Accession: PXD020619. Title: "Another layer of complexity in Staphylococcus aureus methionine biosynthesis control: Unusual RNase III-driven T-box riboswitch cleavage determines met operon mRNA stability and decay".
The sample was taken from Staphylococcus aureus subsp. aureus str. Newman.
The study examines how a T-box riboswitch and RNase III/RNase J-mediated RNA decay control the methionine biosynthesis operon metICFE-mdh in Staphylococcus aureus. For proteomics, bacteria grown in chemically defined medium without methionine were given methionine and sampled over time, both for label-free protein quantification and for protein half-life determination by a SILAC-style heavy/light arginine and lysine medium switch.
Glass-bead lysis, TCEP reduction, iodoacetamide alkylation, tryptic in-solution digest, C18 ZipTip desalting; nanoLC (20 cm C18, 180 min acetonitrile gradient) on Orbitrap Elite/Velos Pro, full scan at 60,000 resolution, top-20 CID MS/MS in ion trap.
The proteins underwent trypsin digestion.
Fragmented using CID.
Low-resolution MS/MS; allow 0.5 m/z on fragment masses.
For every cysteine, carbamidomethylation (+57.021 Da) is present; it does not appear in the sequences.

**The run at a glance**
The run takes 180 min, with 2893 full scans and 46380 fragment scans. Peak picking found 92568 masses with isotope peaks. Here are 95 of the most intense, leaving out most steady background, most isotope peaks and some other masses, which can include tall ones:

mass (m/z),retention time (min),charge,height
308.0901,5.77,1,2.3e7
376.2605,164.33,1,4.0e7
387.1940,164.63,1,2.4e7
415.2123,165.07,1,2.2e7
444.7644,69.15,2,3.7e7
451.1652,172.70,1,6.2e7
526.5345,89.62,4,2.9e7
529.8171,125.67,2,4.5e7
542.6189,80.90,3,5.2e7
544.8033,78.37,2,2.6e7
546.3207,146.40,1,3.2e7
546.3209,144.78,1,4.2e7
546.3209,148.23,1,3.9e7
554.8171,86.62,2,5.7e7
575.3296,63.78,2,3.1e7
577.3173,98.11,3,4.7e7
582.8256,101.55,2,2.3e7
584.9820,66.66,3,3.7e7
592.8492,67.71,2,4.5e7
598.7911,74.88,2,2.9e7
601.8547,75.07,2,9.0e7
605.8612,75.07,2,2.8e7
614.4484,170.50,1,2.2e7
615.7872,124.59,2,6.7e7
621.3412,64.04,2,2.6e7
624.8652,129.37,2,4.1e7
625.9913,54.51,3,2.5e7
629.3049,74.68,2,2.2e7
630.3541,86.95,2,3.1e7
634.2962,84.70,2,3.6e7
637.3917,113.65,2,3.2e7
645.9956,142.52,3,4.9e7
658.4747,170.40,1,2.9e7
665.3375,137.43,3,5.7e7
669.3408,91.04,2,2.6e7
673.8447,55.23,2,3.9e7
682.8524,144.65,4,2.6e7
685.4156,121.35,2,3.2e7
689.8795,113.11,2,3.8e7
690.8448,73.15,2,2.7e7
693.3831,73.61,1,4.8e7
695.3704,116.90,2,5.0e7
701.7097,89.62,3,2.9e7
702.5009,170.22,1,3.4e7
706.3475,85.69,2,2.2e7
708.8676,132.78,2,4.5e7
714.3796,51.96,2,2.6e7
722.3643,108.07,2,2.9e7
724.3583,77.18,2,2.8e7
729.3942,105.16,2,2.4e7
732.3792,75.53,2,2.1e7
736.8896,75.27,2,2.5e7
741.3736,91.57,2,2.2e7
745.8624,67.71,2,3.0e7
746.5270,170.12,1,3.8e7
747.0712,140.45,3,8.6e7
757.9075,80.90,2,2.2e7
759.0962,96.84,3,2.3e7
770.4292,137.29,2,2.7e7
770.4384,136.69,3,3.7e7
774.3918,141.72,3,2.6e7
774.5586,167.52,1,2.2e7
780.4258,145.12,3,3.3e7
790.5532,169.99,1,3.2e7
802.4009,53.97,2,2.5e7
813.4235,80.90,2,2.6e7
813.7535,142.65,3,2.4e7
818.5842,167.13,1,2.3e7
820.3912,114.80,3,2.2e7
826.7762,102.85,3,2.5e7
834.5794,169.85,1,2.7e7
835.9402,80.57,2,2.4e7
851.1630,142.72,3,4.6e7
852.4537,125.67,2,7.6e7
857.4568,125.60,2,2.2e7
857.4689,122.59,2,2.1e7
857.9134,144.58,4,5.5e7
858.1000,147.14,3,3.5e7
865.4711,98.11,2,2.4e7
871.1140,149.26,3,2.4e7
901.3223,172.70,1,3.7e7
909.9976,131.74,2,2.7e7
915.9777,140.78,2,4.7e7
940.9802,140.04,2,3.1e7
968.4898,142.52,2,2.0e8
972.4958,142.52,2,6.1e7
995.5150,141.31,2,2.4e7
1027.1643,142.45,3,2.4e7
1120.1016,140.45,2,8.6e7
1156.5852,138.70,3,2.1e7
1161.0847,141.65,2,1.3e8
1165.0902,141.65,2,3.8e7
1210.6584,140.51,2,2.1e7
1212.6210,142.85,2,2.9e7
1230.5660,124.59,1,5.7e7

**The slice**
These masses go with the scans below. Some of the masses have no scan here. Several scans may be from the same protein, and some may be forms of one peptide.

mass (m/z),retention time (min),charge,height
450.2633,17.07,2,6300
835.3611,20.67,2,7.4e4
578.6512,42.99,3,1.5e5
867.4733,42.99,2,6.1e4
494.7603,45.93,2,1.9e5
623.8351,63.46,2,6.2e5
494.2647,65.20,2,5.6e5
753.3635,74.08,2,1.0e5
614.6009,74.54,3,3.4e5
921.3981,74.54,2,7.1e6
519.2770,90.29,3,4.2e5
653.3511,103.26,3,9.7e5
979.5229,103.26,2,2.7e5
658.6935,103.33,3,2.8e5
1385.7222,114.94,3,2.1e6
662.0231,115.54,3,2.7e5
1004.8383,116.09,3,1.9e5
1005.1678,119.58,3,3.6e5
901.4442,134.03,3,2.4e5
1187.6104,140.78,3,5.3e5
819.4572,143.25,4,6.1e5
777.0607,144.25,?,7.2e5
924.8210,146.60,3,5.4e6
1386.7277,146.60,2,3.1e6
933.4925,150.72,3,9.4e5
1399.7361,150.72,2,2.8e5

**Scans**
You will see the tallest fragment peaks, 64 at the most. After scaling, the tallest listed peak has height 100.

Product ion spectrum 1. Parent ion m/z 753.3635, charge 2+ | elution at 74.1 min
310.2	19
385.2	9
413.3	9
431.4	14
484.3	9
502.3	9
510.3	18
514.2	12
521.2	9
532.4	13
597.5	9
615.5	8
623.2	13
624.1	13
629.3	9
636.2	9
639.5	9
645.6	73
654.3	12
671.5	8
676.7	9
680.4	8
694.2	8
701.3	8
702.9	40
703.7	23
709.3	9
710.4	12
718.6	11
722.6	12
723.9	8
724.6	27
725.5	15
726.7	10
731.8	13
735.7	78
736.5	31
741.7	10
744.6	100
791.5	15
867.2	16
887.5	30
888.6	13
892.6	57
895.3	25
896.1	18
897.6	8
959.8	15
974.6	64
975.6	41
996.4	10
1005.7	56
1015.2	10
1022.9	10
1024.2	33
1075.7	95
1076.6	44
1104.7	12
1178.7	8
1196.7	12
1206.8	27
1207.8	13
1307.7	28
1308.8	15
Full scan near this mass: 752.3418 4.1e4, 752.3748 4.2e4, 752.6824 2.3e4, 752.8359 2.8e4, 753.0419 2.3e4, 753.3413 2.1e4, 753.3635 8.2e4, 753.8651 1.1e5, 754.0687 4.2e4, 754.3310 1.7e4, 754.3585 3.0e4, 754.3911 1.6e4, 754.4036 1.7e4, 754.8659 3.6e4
Interpretation: TPTMTSYTLAEYK
Match confidence: 50%
Lower-ranked matches: TPTMTSYTIAEYK (50%)
From: Activator of Hsp90 ATPase homologue 1/2-like C-terminal domain-containing protein (NWMN_2305, A0A0H3KEU4)
What each peak is for the first candidate:
m/z 310.2: y2
m/z 413.3: b4-H2O
m/z 431.4: b4
m/z 510.3: y4
m/z 532.4: b5
m/z 645.6: y11-H2O++
m/z 694.2: y12-H2O++
m/z 702.9: y12++
m/z 724.6: y6
m/z 725.5: y6 13C
m/z 744.6: p-H2O++
m/z 887.5: y7
m/z 888.6: y7 13C
m/z 974.6: y8
m/z 975.6: y8 13C
m/z 996.4: b9
m/z 1075.7: y9
m/z 1076.6: y9 13C
m/z 1178.7: b11-H2O
m/z 1196.7: b11
m/z 1206.8: y10
m/z 1207.8: y10 13C
m/z 1307.7: y11
m/z 1308.8: y11 13C

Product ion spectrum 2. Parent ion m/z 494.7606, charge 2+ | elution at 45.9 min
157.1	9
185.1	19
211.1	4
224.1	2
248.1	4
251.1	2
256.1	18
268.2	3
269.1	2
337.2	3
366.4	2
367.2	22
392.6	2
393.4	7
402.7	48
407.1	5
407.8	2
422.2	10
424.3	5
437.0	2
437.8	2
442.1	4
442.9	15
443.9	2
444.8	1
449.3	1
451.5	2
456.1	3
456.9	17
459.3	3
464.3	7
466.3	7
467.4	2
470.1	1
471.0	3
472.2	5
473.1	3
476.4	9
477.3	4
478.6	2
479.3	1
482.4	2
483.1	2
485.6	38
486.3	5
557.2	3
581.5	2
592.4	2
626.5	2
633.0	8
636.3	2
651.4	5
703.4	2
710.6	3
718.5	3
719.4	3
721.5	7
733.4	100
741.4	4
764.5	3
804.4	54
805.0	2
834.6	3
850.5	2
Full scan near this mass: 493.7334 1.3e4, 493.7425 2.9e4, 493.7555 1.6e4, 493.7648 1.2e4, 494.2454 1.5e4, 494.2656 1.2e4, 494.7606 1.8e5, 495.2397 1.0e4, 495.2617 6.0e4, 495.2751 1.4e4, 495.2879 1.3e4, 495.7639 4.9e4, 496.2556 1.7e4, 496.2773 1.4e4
Interpretation: ALAPLCDTK
Match confidence: 99%
From: Cytokinin riboside 5'-monophosphate phosphoribohydrolase (NWMN_0649, A0A0H3KBF3)
What each peak is:
m/z 157.1: a2
m/z 185.1: b2
m/z 248.1: y2
m/z 256.1: b3
m/z 367.2: y6++
m/z 402.7: y7++
m/z 459.3: y8++
m/z 466.3: b5
m/z 467.4: b5 13C
m/z 485.6: p-H2O++
m/z 733.4: y6
m/z 741.4: b7
m/z 804.4: y7

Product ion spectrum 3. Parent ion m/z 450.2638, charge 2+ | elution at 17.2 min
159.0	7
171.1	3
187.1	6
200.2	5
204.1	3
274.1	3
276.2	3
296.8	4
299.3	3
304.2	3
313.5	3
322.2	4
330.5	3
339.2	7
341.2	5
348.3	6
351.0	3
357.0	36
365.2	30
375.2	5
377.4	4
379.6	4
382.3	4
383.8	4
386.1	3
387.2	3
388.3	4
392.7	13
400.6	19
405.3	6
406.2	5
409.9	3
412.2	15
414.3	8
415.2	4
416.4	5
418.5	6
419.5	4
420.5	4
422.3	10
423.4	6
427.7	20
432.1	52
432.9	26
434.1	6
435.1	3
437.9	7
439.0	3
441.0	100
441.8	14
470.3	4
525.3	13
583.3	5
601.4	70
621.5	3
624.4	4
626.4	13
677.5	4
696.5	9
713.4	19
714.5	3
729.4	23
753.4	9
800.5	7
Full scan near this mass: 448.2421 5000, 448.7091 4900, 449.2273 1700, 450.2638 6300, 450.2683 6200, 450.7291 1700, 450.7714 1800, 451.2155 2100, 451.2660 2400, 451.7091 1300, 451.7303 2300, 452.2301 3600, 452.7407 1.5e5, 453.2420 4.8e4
Interpretation: VAKPEVEK
Match confidence: 99%
From: Membrane protein insertase YidC (yidC, A6QIT4)
What each peak is:
m/z 171.1: b2
m/z 276.2: y2
m/z 299.3: b3
m/z 365.2: y6++
m/z 375.2: y3
m/z 400.6: y7++
m/z 441.0: p-H2O++
m/z 525.3: b5
m/z 583.3: y5-H2O
m/z 601.4: y5
m/z 624.4: b6
m/z 729.4: y6
m/z 753.4: b7
m/z 800.5: y7

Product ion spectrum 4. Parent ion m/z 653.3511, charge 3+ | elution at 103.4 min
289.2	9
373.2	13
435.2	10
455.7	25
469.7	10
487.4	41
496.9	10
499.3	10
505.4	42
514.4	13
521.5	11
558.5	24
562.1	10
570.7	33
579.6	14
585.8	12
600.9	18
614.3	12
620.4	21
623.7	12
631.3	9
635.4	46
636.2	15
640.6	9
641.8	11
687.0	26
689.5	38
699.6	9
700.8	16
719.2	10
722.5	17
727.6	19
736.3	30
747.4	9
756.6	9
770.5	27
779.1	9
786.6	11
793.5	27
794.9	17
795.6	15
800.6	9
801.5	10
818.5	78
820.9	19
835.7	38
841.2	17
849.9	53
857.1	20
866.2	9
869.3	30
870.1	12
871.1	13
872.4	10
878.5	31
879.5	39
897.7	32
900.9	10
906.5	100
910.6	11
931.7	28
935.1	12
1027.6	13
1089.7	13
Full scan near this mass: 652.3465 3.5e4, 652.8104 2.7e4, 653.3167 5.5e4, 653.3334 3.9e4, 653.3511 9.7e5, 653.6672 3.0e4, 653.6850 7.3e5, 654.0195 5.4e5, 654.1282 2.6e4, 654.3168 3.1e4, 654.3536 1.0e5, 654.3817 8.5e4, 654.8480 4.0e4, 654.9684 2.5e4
Interpretation: AGNKGAEAAVSAIEMANLLK
Match confidence: 99%
From: 6,7-dimethyl-8-ribityllumazine synthase (ribH, A6QHU9)
What each peak is:
m/z 373.2: y3
m/z 435.2: b10++
m/z 487.4: y4
m/z 499.3: b6
m/z 505.4: b12-H2O++
m/z 514.4: b12++
m/z 558.5: y5
m/z 570.7: b13++
m/z 635.4: b14++
m/z 689.5: y6
m/z 699.6: b8
m/z 727.6: b16-H2O++
m/z 736.3: b16++
m/z 770.5: b9
m/z 793.5: b17++
m/z 801.5: y7-NH3
m/z 818.5: y7
m/z 849.9: b18++
m/z 897.7: b19-H2O++
m/z 906.5: b19++
m/z 931.7: y8
m/z 1027.6: b12
m/z 1089.7: y10

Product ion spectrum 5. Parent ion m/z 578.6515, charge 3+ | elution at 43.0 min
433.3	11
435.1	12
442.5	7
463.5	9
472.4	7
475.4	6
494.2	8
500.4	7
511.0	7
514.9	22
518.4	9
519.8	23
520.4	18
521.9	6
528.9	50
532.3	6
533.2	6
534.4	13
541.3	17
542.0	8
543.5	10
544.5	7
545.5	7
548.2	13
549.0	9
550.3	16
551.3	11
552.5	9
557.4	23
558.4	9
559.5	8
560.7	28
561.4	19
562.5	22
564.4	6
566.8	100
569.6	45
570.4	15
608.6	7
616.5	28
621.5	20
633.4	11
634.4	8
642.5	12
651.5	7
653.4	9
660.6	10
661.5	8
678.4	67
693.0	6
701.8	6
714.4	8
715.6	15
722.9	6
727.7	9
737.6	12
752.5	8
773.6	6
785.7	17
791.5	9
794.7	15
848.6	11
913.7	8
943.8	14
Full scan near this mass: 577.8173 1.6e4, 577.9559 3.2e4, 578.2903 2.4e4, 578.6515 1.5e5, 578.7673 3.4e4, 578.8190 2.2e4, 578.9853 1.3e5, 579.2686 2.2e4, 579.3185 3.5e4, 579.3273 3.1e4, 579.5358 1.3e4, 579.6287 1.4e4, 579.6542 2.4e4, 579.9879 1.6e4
Interpretation: KTGNVTLATGIGSTTANK
Match confidence: 99%
From: Clumping factor A (clfA, Q53653)
What each peak is:
m/z 433.3: y4
m/z 475.4: y10++
m/z 500.4: b5
m/z 511.0: y11++
m/z 528.9: b11++
m/z 534.4: y5
m/z 557.4: b12++
m/z 621.5: y6
m/z 651.5: b14++
m/z 678.4: y7
m/z 714.4: b7
m/z 737.6: b16++
m/z 773.6: y8-H2O
m/z 785.7: b8 or b17-H2O++
m/z 791.5: y8
m/z 794.7: b17++ or y17-H2O++
m/z 848.6: y9
m/z 943.8: b10

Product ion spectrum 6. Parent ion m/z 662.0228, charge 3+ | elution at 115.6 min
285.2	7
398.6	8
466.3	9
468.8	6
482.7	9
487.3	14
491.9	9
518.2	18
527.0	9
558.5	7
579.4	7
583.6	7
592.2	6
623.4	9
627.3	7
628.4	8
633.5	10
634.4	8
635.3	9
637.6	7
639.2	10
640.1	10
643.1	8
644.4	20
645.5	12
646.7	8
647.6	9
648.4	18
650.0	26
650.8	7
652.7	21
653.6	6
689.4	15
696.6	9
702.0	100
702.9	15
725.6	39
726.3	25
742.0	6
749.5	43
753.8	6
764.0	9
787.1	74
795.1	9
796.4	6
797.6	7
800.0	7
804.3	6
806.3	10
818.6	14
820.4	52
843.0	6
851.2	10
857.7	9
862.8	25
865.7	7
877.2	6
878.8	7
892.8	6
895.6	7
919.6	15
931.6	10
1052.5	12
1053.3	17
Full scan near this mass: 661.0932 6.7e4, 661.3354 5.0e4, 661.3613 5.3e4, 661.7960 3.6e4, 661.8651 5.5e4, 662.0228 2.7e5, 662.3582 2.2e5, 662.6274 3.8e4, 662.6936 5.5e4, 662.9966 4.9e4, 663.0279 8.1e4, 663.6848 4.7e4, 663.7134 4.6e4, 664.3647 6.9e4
Compared with scan 4, the neutral mass is about 26.02 Da heavier. The peaks in common include that scan's y4, y5, y6, y7 and y8. Shifted by that mass, divided by the ion's charge: that scan's b8 to 725.6, b9 to 796.4, b14++ to 648.4, b16++ to 749.5, b18++ to 862.8.
Interpretation: [Delta:H(2)C(2)]-AGNKGAEAAVSAIEMANLLK
Match confidence: 70%
From: 6,7-dimethyl-8-ribityllumazine synthase (ribH, A6QHU9), if the peptide is right
What each peak is:
m/z 466.3: y8++
m/z 482.7: b11-H2O++
m/z 487.3: y4
m/z 491.9: b11++
m/z 558.5: y5
m/z 648.4: b14++
m/z 689.4: y6
m/z 725.6: b8
m/z 749.5: b16++
m/z 796.4: b9
m/z 818.6: y7
m/z 862.8: b18++
m/z 895.6: b10
m/z 919.6: b19++
m/z 931.6: y8

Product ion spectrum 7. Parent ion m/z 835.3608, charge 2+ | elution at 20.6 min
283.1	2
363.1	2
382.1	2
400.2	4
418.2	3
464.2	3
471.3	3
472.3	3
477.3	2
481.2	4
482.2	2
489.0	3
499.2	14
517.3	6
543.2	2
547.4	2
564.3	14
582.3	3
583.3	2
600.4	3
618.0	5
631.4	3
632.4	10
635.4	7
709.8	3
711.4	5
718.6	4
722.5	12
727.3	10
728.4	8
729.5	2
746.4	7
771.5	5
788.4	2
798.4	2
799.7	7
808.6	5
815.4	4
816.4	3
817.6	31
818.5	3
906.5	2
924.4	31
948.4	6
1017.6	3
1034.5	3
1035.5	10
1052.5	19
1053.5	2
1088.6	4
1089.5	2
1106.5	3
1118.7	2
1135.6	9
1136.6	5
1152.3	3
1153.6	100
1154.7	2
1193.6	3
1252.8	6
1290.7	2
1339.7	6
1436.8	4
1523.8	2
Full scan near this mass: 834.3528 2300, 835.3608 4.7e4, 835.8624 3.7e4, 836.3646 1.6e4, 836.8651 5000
Interpretation: SENSVTQSDSASNESK
Match confidence: 99%
From: Clumping factor A (clfA, Q53653)
What each peak is:
m/z 400.2: b4-H2O
m/z 418.2: b4
m/z 477.3: y4
m/z 499.2: b5-H2O
m/z 517.3: b5
m/z 564.3: y5
m/z 600.4: b6-H2O
m/z 635.4: y6
m/z 722.5: y7
m/z 727.3: y14++
m/z 746.4: b7
m/z 815.4: b8-H2O
m/z 906.5: y9-H2O
m/z 924.4: y9
m/z 948.4: b9
m/z 1017.6: b10-H2O
m/z 1034.5: y10-H2O
m/z 1035.5: b10
m/z 1052.5: y10
m/z 1053.5: y10 13C
m/z 1088.6: b11-H2O
m/z 1106.5: b11
m/z 1135.6: y11-H2O
m/z 1153.6: y11
m/z 1154.7: y11 13C
m/z 1193.6: b12
m/z 1252.8: y12
m/z 1339.7: y13

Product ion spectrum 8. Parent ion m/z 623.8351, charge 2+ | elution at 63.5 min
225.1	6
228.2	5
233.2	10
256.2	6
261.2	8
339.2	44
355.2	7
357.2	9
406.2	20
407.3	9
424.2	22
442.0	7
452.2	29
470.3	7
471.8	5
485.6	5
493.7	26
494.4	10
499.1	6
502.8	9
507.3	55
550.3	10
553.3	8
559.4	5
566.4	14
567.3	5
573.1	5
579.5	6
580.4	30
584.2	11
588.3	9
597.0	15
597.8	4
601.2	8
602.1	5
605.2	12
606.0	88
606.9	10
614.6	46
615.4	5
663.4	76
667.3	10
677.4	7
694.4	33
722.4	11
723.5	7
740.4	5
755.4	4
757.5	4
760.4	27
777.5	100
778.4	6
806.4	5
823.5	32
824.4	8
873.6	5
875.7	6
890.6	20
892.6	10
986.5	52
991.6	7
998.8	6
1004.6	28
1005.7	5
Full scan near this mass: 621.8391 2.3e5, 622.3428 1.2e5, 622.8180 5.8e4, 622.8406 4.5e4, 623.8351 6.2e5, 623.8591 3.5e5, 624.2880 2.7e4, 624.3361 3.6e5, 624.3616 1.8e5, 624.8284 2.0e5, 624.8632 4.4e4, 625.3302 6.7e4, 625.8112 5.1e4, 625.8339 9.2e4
Interpretation: ELNLNGVTSTAK
Match confidence: 99%
From: Clumping factor A (clfA, Q53653)
What each peak is:
m/z 225.1: b2-H2O
m/z 339.2: b3-H2O
m/z 357.2: b3
m/z 406.2: y4
m/z 452.2: b4-H2O
m/z 470.3: b4
m/z 502.8: y10++
m/z 507.3: y5
m/z 559.4: y11++
m/z 566.4: b5-H2O
m/z 584.2: b5
m/z 588.3: y6-H2O
m/z 606.0: y6
m/z 606.9: y6 13C
m/z 614.6: p-H2O++
m/z 663.4: y7
m/z 722.4: b7-H2O
m/z 740.4: b7
m/z 760.4: y8-NH3
m/z 777.5: y8
m/z 778.4: y8 13C
m/z 823.5: b8-H2O
m/z 890.6: y9
m/z 1004.6: y10
m/z 1005.7: y10 13C

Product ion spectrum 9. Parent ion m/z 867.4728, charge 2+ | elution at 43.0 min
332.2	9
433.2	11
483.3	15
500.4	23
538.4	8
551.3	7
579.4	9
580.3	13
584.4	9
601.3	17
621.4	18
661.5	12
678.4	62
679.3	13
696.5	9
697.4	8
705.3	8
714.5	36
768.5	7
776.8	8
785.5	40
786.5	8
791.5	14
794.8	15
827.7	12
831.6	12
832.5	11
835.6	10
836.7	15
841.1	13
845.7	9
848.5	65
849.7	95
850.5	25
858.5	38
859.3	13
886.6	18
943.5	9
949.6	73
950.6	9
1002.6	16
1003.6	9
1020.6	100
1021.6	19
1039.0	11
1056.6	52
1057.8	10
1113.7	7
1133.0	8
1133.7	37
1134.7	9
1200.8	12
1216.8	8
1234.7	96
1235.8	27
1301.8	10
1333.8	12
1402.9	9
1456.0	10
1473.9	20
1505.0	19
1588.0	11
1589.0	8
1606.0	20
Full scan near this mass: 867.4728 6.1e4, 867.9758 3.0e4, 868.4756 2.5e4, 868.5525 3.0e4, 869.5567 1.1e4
The same neutral mass as scan 5, in a different charge state and at about the same time. The peaks in common include scan 5's b5, b7, b10, y4, y6, y7, y8 and y9.
Interpretation: KTGNVTLATGIGSTTANK
Match confidence: 99%
From: Clumping factor A (clfA, Q53653)
What each peak is:
m/z 332.2: y3
m/z 433.2: y4
m/z 483.3: b5-NH3
m/z 500.4: b5
m/z 584.4: b6-NH3
m/z 601.3: b6
m/z 621.4: y6
m/z 661.5: y7-NH3
m/z 678.4: y7
m/z 679.3: y7 13C
m/z 696.5: b7-H2O
m/z 714.5: b7
m/z 768.5: b8-NH3
m/z 785.5: b8
m/z 786.5: b8 13C
m/z 791.5: y8
m/z 848.5: y9
m/z 858.5: p-H2O++
m/z 886.6: b9
m/z 943.5: b10
m/z 949.6: y10
m/z 950.6: y10 13C
m/z 1020.6: y11
m/z 1021.6: y11 13C
m/z 1056.6: b11
m/z 1057.8: b11 13C
m/z 1113.7: b12
m/z 1133.7: y12
m/z 1134.7: y12 13C
m/z 1200.8: b13
m/z 1234.7: y13
m/z 1235.8: y13 13C
m/z 1301.8: b14
m/z 1333.8: y14
m/z 1402.9: b15
m/z 1473.9: b16
m/z 1505.0: y16
m/z 1606.0: y17

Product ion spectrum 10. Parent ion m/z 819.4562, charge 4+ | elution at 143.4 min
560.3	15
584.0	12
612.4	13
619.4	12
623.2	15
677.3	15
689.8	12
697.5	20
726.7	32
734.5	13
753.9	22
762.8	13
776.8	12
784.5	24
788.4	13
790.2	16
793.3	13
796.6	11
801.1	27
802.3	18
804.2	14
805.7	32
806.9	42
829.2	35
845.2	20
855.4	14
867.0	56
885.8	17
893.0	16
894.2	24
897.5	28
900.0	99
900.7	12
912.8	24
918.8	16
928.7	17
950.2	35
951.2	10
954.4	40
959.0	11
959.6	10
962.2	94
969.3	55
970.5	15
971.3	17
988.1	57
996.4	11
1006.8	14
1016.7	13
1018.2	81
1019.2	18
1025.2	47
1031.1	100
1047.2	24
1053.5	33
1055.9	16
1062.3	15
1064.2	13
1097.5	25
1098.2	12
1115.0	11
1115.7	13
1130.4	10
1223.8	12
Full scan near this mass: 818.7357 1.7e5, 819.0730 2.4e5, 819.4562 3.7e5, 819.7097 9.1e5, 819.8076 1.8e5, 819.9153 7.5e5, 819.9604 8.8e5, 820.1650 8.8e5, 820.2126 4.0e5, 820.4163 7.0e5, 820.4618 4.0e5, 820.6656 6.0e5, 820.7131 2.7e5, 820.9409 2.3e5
Interpretation: AIETYVLPQHSVIDVGTGSGILSIASHLIGVK
Match confidence: 99%
From: Ribosomal protein L11 methyltransferase (prmA, A6QHC1)
What each peak is:
m/z 560.3: b5-H2O
m/z 677.3: b6
m/z 726.7: b13++ or y15++
m/z 805.7: y17++
m/z 829.2: y25+++
m/z 867.0: y26+++
m/z 900.0: y27+++
m/z 912.8: y19++ or b17++
m/z 954.4: y28+++
m/z 969.3: y20++
m/z 988.1: y29+++
m/z 1031.1: y30+++
m/z 1062.3: y22++

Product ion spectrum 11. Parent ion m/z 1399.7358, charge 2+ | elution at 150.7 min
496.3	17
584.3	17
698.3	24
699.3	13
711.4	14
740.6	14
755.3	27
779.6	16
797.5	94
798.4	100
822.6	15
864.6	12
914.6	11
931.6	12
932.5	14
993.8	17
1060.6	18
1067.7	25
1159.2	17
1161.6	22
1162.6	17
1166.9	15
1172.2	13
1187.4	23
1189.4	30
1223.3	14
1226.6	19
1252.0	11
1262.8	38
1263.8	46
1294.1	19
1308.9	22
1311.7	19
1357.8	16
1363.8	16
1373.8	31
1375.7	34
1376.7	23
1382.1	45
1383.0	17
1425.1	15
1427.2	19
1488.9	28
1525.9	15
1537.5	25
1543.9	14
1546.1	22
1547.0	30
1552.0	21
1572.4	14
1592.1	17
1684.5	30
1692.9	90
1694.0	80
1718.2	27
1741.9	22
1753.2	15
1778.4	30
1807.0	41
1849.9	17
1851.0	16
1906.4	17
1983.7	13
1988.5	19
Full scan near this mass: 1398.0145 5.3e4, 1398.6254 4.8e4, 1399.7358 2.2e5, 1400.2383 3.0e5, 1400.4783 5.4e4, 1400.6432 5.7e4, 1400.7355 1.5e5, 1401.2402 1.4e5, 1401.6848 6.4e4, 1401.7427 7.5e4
Interpretation: [Delta:H(2)C(2)]-VNDQTNVPVIFGILTTESIEQAVER
Match confidence: 90%
From: 6,7-dimethyl-8-ribityllumazine synthase (ribH, A6QHU9)
What each peak is:
m/z 584.3: b5
m/z 698.3: b6
m/z 699.3: b6 13C
m/z 779.6: b7-H2O
m/z 797.5: b7
m/z 931.6: y8
m/z 993.8: b9
m/z 1060.6: y9
m/z 1161.6: y10
m/z 1162.6: y10 13C
m/z 1262.8: y11
m/z 1357.8: y12-H2O
m/z 1375.7: y12
m/z 1376.7: y12 13C
m/z 1488.9: y13
m/z 1546.1: y14
m/z 1692.9: y15
m/z 1694.0: y15 13C
m/z 1849.9: b17-H2O

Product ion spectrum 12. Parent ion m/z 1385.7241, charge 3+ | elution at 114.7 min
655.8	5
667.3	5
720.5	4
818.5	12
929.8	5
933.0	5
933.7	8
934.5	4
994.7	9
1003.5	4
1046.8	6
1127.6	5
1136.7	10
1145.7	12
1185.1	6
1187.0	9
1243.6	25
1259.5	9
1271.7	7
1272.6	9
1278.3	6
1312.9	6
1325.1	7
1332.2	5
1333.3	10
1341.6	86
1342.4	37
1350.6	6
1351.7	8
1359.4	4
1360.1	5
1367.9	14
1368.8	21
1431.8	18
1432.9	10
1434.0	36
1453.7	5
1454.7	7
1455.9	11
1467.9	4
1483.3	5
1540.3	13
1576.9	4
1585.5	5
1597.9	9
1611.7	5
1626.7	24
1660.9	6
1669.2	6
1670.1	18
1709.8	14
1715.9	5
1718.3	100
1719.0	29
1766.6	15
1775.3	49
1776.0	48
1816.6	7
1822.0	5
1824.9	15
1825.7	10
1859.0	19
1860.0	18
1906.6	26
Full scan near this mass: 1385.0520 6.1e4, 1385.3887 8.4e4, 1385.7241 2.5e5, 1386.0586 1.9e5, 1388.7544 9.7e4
Interpretation: QTIYVNPSGDNVIAPVLTGNLKPN[Deamidated]TDSNALIDQQNTSIK at M+1
Match confidence: 40%
Lower-ranked matches: QTIYVNPSGDNVIAPVLTGN[Deamidated]LKPNTDSNALIDQQNTSIK at M+1 (30%); QTIYVNPSGDNVIAPVLTGNLKPNTDSN[Deamidated]ALIDQQNTSIK at M+1 (15%)
From: Clumping factor A (clfA, Q53653)
What each peak is for the first candidate:
m/z 818.5: y7
m/z 933.7: y8
m/z 994.7: y18++
m/z 1127.6: y21-H2O++
m/z 1136.7: y21++
m/z 1187.0: y22++
m/z 1243.6: y23++
m/z 1341.6: y25++
m/z 1431.8: y13
m/z 1432.9: y13 13C
m/z 1434.0: y27++
m/z 1454.7: b14-H2O
m/z 1455.9: b14-NH3
m/z 1483.3: y28++
m/z 1540.3: y29++
m/z 1597.9: y30++
m/z 1611.7: b31++
m/z 1626.7: y31++
m/z 1670.1: y32++
m/z 1718.3: y33++
m/z 1766.6: y34-H2O++
m/z 1775.3: y34++
m/z 1824.9: y35++
m/z 1906.6: y36++

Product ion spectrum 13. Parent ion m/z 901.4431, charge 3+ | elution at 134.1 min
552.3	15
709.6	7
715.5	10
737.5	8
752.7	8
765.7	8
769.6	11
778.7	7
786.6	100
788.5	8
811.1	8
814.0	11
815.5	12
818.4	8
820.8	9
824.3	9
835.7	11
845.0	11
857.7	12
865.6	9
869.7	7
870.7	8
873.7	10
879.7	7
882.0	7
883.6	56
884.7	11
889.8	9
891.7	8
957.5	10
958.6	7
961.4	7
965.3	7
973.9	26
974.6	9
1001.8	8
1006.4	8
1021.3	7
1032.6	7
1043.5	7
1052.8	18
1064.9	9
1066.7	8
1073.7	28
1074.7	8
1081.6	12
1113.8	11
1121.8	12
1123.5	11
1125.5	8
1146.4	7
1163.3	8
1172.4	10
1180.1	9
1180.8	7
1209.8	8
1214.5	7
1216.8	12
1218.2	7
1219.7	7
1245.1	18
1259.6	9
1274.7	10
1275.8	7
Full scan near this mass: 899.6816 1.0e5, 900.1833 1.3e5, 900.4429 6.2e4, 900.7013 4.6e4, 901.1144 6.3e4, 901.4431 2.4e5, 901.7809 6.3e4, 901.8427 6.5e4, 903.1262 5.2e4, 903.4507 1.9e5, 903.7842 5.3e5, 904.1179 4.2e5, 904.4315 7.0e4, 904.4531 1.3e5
Interpretation: no confident match

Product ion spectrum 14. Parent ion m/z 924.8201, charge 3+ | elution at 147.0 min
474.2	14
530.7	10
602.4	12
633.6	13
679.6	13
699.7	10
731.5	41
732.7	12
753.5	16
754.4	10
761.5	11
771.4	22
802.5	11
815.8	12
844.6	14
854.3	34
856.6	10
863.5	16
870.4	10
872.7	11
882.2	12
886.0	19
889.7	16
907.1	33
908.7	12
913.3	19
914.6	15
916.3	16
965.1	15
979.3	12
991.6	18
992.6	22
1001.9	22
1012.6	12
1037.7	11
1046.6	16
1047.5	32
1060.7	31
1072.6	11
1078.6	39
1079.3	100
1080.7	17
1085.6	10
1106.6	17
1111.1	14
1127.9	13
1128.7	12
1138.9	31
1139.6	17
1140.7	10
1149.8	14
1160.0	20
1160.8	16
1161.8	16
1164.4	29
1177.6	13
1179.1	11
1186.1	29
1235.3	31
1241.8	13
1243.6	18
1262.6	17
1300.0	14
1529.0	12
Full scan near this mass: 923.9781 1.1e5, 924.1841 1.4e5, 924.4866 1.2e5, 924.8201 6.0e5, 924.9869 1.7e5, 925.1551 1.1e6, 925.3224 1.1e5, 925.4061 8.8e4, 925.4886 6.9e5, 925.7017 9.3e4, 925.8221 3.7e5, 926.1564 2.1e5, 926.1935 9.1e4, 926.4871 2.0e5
Compared with scan 11, this peptide measures about 26.02 Da lighter. Recurring here: that scan's y9 and y11. Shifted by that mass: that scan's b7 to 771.4.
Interpretation: VNDQTNVPVIFGILTTESIEQAVER
Match confidence: 90%
From: 6,7-dimethyl-8-ribityllumazine synthase (ribH, A6QHU9)
What each peak is:
m/z 474.2: y4
m/z 602.4: y5
m/z 679.6: y12-H2O++
m/z 699.7: b13++
m/z 731.5: y6
m/z 753.5: b7-H2O
m/z 771.4: b7
m/z 844.6: y7
m/z 914.6: y8-NH3
m/z 965.1: b18++
m/z 1001.9: y18++
m/z 1012.6: b19-H2O++
m/z 1060.7: y9
m/z 1080.7: b10
m/z 1235.3: b23++
m/z 1262.6: y11
m/z 1300.0: b24++

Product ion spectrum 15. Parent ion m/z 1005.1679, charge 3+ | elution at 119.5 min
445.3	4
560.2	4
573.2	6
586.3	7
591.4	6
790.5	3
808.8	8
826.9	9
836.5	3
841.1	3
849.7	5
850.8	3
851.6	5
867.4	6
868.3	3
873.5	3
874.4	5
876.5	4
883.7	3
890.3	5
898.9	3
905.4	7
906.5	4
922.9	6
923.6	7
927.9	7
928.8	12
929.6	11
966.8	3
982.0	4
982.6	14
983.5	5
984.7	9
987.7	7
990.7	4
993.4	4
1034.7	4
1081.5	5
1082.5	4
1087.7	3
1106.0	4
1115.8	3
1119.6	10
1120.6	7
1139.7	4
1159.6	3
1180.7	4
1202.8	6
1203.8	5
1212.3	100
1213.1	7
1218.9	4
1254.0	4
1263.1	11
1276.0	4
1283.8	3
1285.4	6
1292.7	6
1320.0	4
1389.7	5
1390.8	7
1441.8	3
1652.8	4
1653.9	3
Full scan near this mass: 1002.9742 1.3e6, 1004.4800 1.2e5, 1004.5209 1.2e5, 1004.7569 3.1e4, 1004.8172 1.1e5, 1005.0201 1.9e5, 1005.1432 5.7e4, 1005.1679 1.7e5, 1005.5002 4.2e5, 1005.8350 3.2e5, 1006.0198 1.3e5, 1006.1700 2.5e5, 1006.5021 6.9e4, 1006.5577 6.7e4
Interpretation: VEFNTPDDQITTPYIVVVN[Deamidated]GHIDPNSK
Match confidence: 95%
From: Clumping factor A (clfA, Q53653)
What each peak is:
m/z 445.3: y4
m/z 591.4: b5
m/z 826.9: y15++
m/z 982.6: y9
m/z 983.5: y9 13C
m/z 984.7: y18++
m/z 1159.6: b10
m/z 1180.7: y11
m/z 1212.3: y22++
m/z 1263.1: y23++
m/z 1285.4: b23++
m/z 1320.0: y24++
m/z 1390.8: b25++

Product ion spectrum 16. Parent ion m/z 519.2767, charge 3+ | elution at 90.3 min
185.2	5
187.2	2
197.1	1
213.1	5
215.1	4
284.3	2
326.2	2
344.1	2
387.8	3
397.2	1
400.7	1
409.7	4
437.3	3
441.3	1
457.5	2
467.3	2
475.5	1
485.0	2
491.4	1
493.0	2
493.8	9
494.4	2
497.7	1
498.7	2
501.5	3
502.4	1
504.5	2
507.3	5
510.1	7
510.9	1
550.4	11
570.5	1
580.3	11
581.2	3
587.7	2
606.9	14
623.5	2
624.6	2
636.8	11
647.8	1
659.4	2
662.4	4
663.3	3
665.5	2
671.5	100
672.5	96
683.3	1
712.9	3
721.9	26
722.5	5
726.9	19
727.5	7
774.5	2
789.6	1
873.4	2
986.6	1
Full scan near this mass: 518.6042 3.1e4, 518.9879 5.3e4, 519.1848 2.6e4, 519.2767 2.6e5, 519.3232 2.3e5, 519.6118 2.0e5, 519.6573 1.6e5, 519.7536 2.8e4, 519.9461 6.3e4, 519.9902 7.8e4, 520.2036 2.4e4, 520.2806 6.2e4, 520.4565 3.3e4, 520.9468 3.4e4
Interpretation: LTELILVDSMHER
Match confidence: 99%
From: Cytokinin riboside 5'-monophosphate phosphoribohydrolase (NWMN_0649, A0A0H3KBF3)
What each peak is:
m/z 187.2: a2
m/z 215.1: b2
m/z 387.8: y6++
m/z 437.3: y7++
m/z 493.8: y8++
m/z 550.4: y9++
m/z 606.9: y10++
m/z 662.4: y11-H2O++
m/z 671.5: y11++
m/z 712.9: y12-H2O++
m/z 721.9: y12++
m/z 774.5: y6

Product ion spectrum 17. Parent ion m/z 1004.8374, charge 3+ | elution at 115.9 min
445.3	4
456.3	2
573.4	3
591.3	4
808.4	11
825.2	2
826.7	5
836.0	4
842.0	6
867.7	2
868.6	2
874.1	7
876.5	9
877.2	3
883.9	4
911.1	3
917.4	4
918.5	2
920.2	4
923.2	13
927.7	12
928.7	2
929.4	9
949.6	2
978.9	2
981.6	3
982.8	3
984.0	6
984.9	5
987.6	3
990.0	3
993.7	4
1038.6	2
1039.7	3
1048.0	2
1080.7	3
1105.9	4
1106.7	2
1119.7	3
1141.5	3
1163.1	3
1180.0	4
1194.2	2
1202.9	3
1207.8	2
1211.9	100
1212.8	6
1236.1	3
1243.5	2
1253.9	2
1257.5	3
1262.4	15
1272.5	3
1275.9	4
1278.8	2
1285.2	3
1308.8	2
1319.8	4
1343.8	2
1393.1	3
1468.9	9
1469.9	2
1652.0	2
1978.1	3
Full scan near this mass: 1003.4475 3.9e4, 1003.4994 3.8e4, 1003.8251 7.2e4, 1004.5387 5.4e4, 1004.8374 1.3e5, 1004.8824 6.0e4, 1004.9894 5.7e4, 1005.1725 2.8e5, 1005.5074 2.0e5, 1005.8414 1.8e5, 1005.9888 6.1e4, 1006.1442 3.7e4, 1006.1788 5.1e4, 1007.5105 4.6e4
Relative to scan 15, this peptide measures about 0.99 Da lighter. Shared peaks include that scan's b5, y4, y15++ and y22++.
Interpretation: VEFNTPDDQITTPYIVVVNGHIDPNSK
Match confidence: 99%
From: Clumping factor A (clfA, Q53653)
What each peak is:
m/z 445.3: y4
m/z 573.4: b5-H2O
m/z 591.3: b5
m/z 808.4: y22+++
m/z 826.7: y15++
m/z 842.0: y23+++
m/z 867.7: y8
m/z 877.2: y16++
m/z 923.2: y25-H2O+++
m/z 927.7: y17++
m/z 981.6: y9
m/z 984.0: y18++
m/z 1048.0: y19++
m/z 1080.7: y10
m/z 1105.9: y20++
m/z 1141.5: b10-H2O
m/z 1163.1: y21++
m/z 1211.9: y22++
m/z 1262.4: y23++
m/z 1275.9: b23-H2O++
m/z 1278.8: y12
m/z 1393.1: y25++
m/z 1652.0: y15

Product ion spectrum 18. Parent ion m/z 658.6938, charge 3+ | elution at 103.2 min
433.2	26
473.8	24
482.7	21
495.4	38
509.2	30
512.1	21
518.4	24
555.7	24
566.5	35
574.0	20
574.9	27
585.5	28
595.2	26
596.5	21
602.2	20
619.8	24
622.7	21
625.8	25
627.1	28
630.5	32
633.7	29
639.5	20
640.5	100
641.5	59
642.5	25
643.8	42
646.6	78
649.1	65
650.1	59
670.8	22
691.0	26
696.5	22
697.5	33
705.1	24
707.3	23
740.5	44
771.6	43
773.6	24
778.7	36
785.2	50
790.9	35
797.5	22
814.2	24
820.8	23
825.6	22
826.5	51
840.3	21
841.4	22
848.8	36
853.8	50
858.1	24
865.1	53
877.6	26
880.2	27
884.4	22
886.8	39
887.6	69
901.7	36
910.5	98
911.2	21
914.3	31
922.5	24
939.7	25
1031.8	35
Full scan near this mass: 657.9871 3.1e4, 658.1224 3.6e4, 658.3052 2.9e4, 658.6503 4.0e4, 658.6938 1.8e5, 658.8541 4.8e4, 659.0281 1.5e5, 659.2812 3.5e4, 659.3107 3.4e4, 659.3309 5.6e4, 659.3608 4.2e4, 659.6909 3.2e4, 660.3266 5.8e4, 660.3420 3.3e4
Interpretation: AGNK[Label:13C(6)15N(2)]GAEAAVSAIEMANLLK[Label:13C(6)15N(2)]
Match confidence: 99%
From: 6,7-dimethyl-8-ribityllumazine synthase (ribH, A6QHU9)
What each peak is:
m/z 473.8: b11-H2O++
m/z 495.4: y4
m/z 518.4: b12++
m/z 566.5: y5
m/z 574.9: b13++
m/z 639.5: b14++
m/z 697.5: y6
m/z 705.1: b15++
m/z 740.5: b16++
m/z 797.5: b17++
m/z 826.5: y7
m/z 910.5: b19++
m/z 939.7: y8

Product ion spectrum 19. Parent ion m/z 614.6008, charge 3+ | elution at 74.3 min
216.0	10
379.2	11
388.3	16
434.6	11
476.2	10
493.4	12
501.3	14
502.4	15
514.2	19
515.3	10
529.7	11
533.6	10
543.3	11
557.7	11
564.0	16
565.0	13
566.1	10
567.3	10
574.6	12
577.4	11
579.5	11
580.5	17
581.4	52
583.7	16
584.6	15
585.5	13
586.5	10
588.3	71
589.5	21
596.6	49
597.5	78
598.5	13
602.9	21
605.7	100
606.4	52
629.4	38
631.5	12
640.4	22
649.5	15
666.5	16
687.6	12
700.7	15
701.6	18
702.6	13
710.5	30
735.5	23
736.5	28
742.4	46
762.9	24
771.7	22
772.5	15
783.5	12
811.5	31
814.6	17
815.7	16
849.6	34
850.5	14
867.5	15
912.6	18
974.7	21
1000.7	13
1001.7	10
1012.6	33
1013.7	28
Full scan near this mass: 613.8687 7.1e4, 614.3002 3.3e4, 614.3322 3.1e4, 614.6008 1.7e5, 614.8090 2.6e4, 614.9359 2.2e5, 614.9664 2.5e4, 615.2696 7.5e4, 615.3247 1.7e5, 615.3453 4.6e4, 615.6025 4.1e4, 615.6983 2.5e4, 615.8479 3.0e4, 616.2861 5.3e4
Interpretation: ISVPGMTECPNCGEYK
Match confidence: 90%
From: Large ribosomal subunit protein bL32 (rpmF, A6QFY1)
What each peak is:
m/z 379.2: b4-H2O
m/z 514.2: y8++
m/z 567.3: b6-H2O
m/z 629.4: y10++
m/z 771.7: y13++
m/z 867.5: y7

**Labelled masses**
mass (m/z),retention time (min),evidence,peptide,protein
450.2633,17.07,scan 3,VAKPEVEK,yidC
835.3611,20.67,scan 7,SENSVTQSDSASNESK,clfA
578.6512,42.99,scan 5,KTGNVTLATGIGSTTANK,clfA
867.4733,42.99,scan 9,KTGNVTLATGIGSTTANK,clfA
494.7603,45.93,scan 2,ALAPLCDTK,Cytokinin riboside 5'-monophosphate phosphoribohydrolase (A0A0H3KBF3)
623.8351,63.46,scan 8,ELNLNGVTSTAK,clfA
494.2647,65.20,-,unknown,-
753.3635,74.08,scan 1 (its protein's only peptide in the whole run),TPTMTSYTLAEYK (I or L uncertain),Activator of Hsp90 ATPase homologue 1/2-like C-terminal domain-containing protein (A0A0H3KEU4) (rests on one peptide)
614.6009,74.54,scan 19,ISVPGMTECPNCGEYK,rpmF
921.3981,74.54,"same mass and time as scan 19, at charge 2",ISVPGMTECPNCGEYK,rpmF
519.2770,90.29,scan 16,LTELILVDSMHER,Cytokinin riboside 5'-monophosphate phosphoribohydrolase (A0A0H3KBF3)
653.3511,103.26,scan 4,AGNKGAEAAVSAIEMANLLK,ribH
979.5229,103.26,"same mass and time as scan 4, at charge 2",AGNKGAEAAVSAIEMANLLK,ribH
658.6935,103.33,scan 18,AGNK[Label:13C(6)15N(2)]GAEAAVSAIEMANLLK[Label:13C(6)15N(2)],ribH
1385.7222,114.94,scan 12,QTIYVNPSGDNVIAPVLTGNLKPN[Deamidated]TDSNALIDQQNTSIK at M+1 (uncertain),clfA
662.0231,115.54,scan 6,[Delta:H(2)C(2)]-AGNKGAEAAVSAIEMANLLK (uncertain),"ribH, if the peptide is right"
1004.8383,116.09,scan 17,VEFNTPDDQITTPYIVVVNGHIDPNSK,clfA
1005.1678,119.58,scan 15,VEFNTPDDQITTPYIVVVN[Deamidated]GHIDPNSK,clfA
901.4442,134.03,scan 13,unknown,-
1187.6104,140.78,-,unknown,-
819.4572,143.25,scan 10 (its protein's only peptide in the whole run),AIETYVLPQHSVIDVGTGSGILSIASHLIGVK,prmA (rests on one peptide)
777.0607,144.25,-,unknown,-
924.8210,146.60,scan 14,VNDQTNVPVIFGILTTESIEQAVER,ribH
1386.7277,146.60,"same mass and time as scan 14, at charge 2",VNDQTNVPVIFGILTTESIEQAVER,ribH
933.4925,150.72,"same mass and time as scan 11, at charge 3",[Delta:H(2)C(2)]-VNDQTNVPVIFGILTTESIEQAVER,ribH
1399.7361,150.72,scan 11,[Delta:H(2)C(2)]-VNDQTNVPVIFGILTTESIEQAVER,ribH

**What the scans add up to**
- Scans 2 and 16: 2 peptides of Cytokinin riboside 5'-monophosphate phosphoribohydrolase (NWMN_0649, A0A0H3KBF3). These scans cover residues 78-90 and 161-169 of its 188 residues.
- Scans 4, 11, 14 and 18: 2 peptides of 6,7-dimethyl-8-ribityllumazine synthase (ribH, A6QHU9). These scans cover residues 102-126 and 131-150 of its 154 residues. Scan 6 may belong here too.
- Scans 5, 7, 8, 9, 12, 15 and 17: 5 peptides of Clumping factor A (clfA, Q53653). These scans cover residues 40-55, 282-293, 346-363, 396-434 and 474-500 of its 933 residues.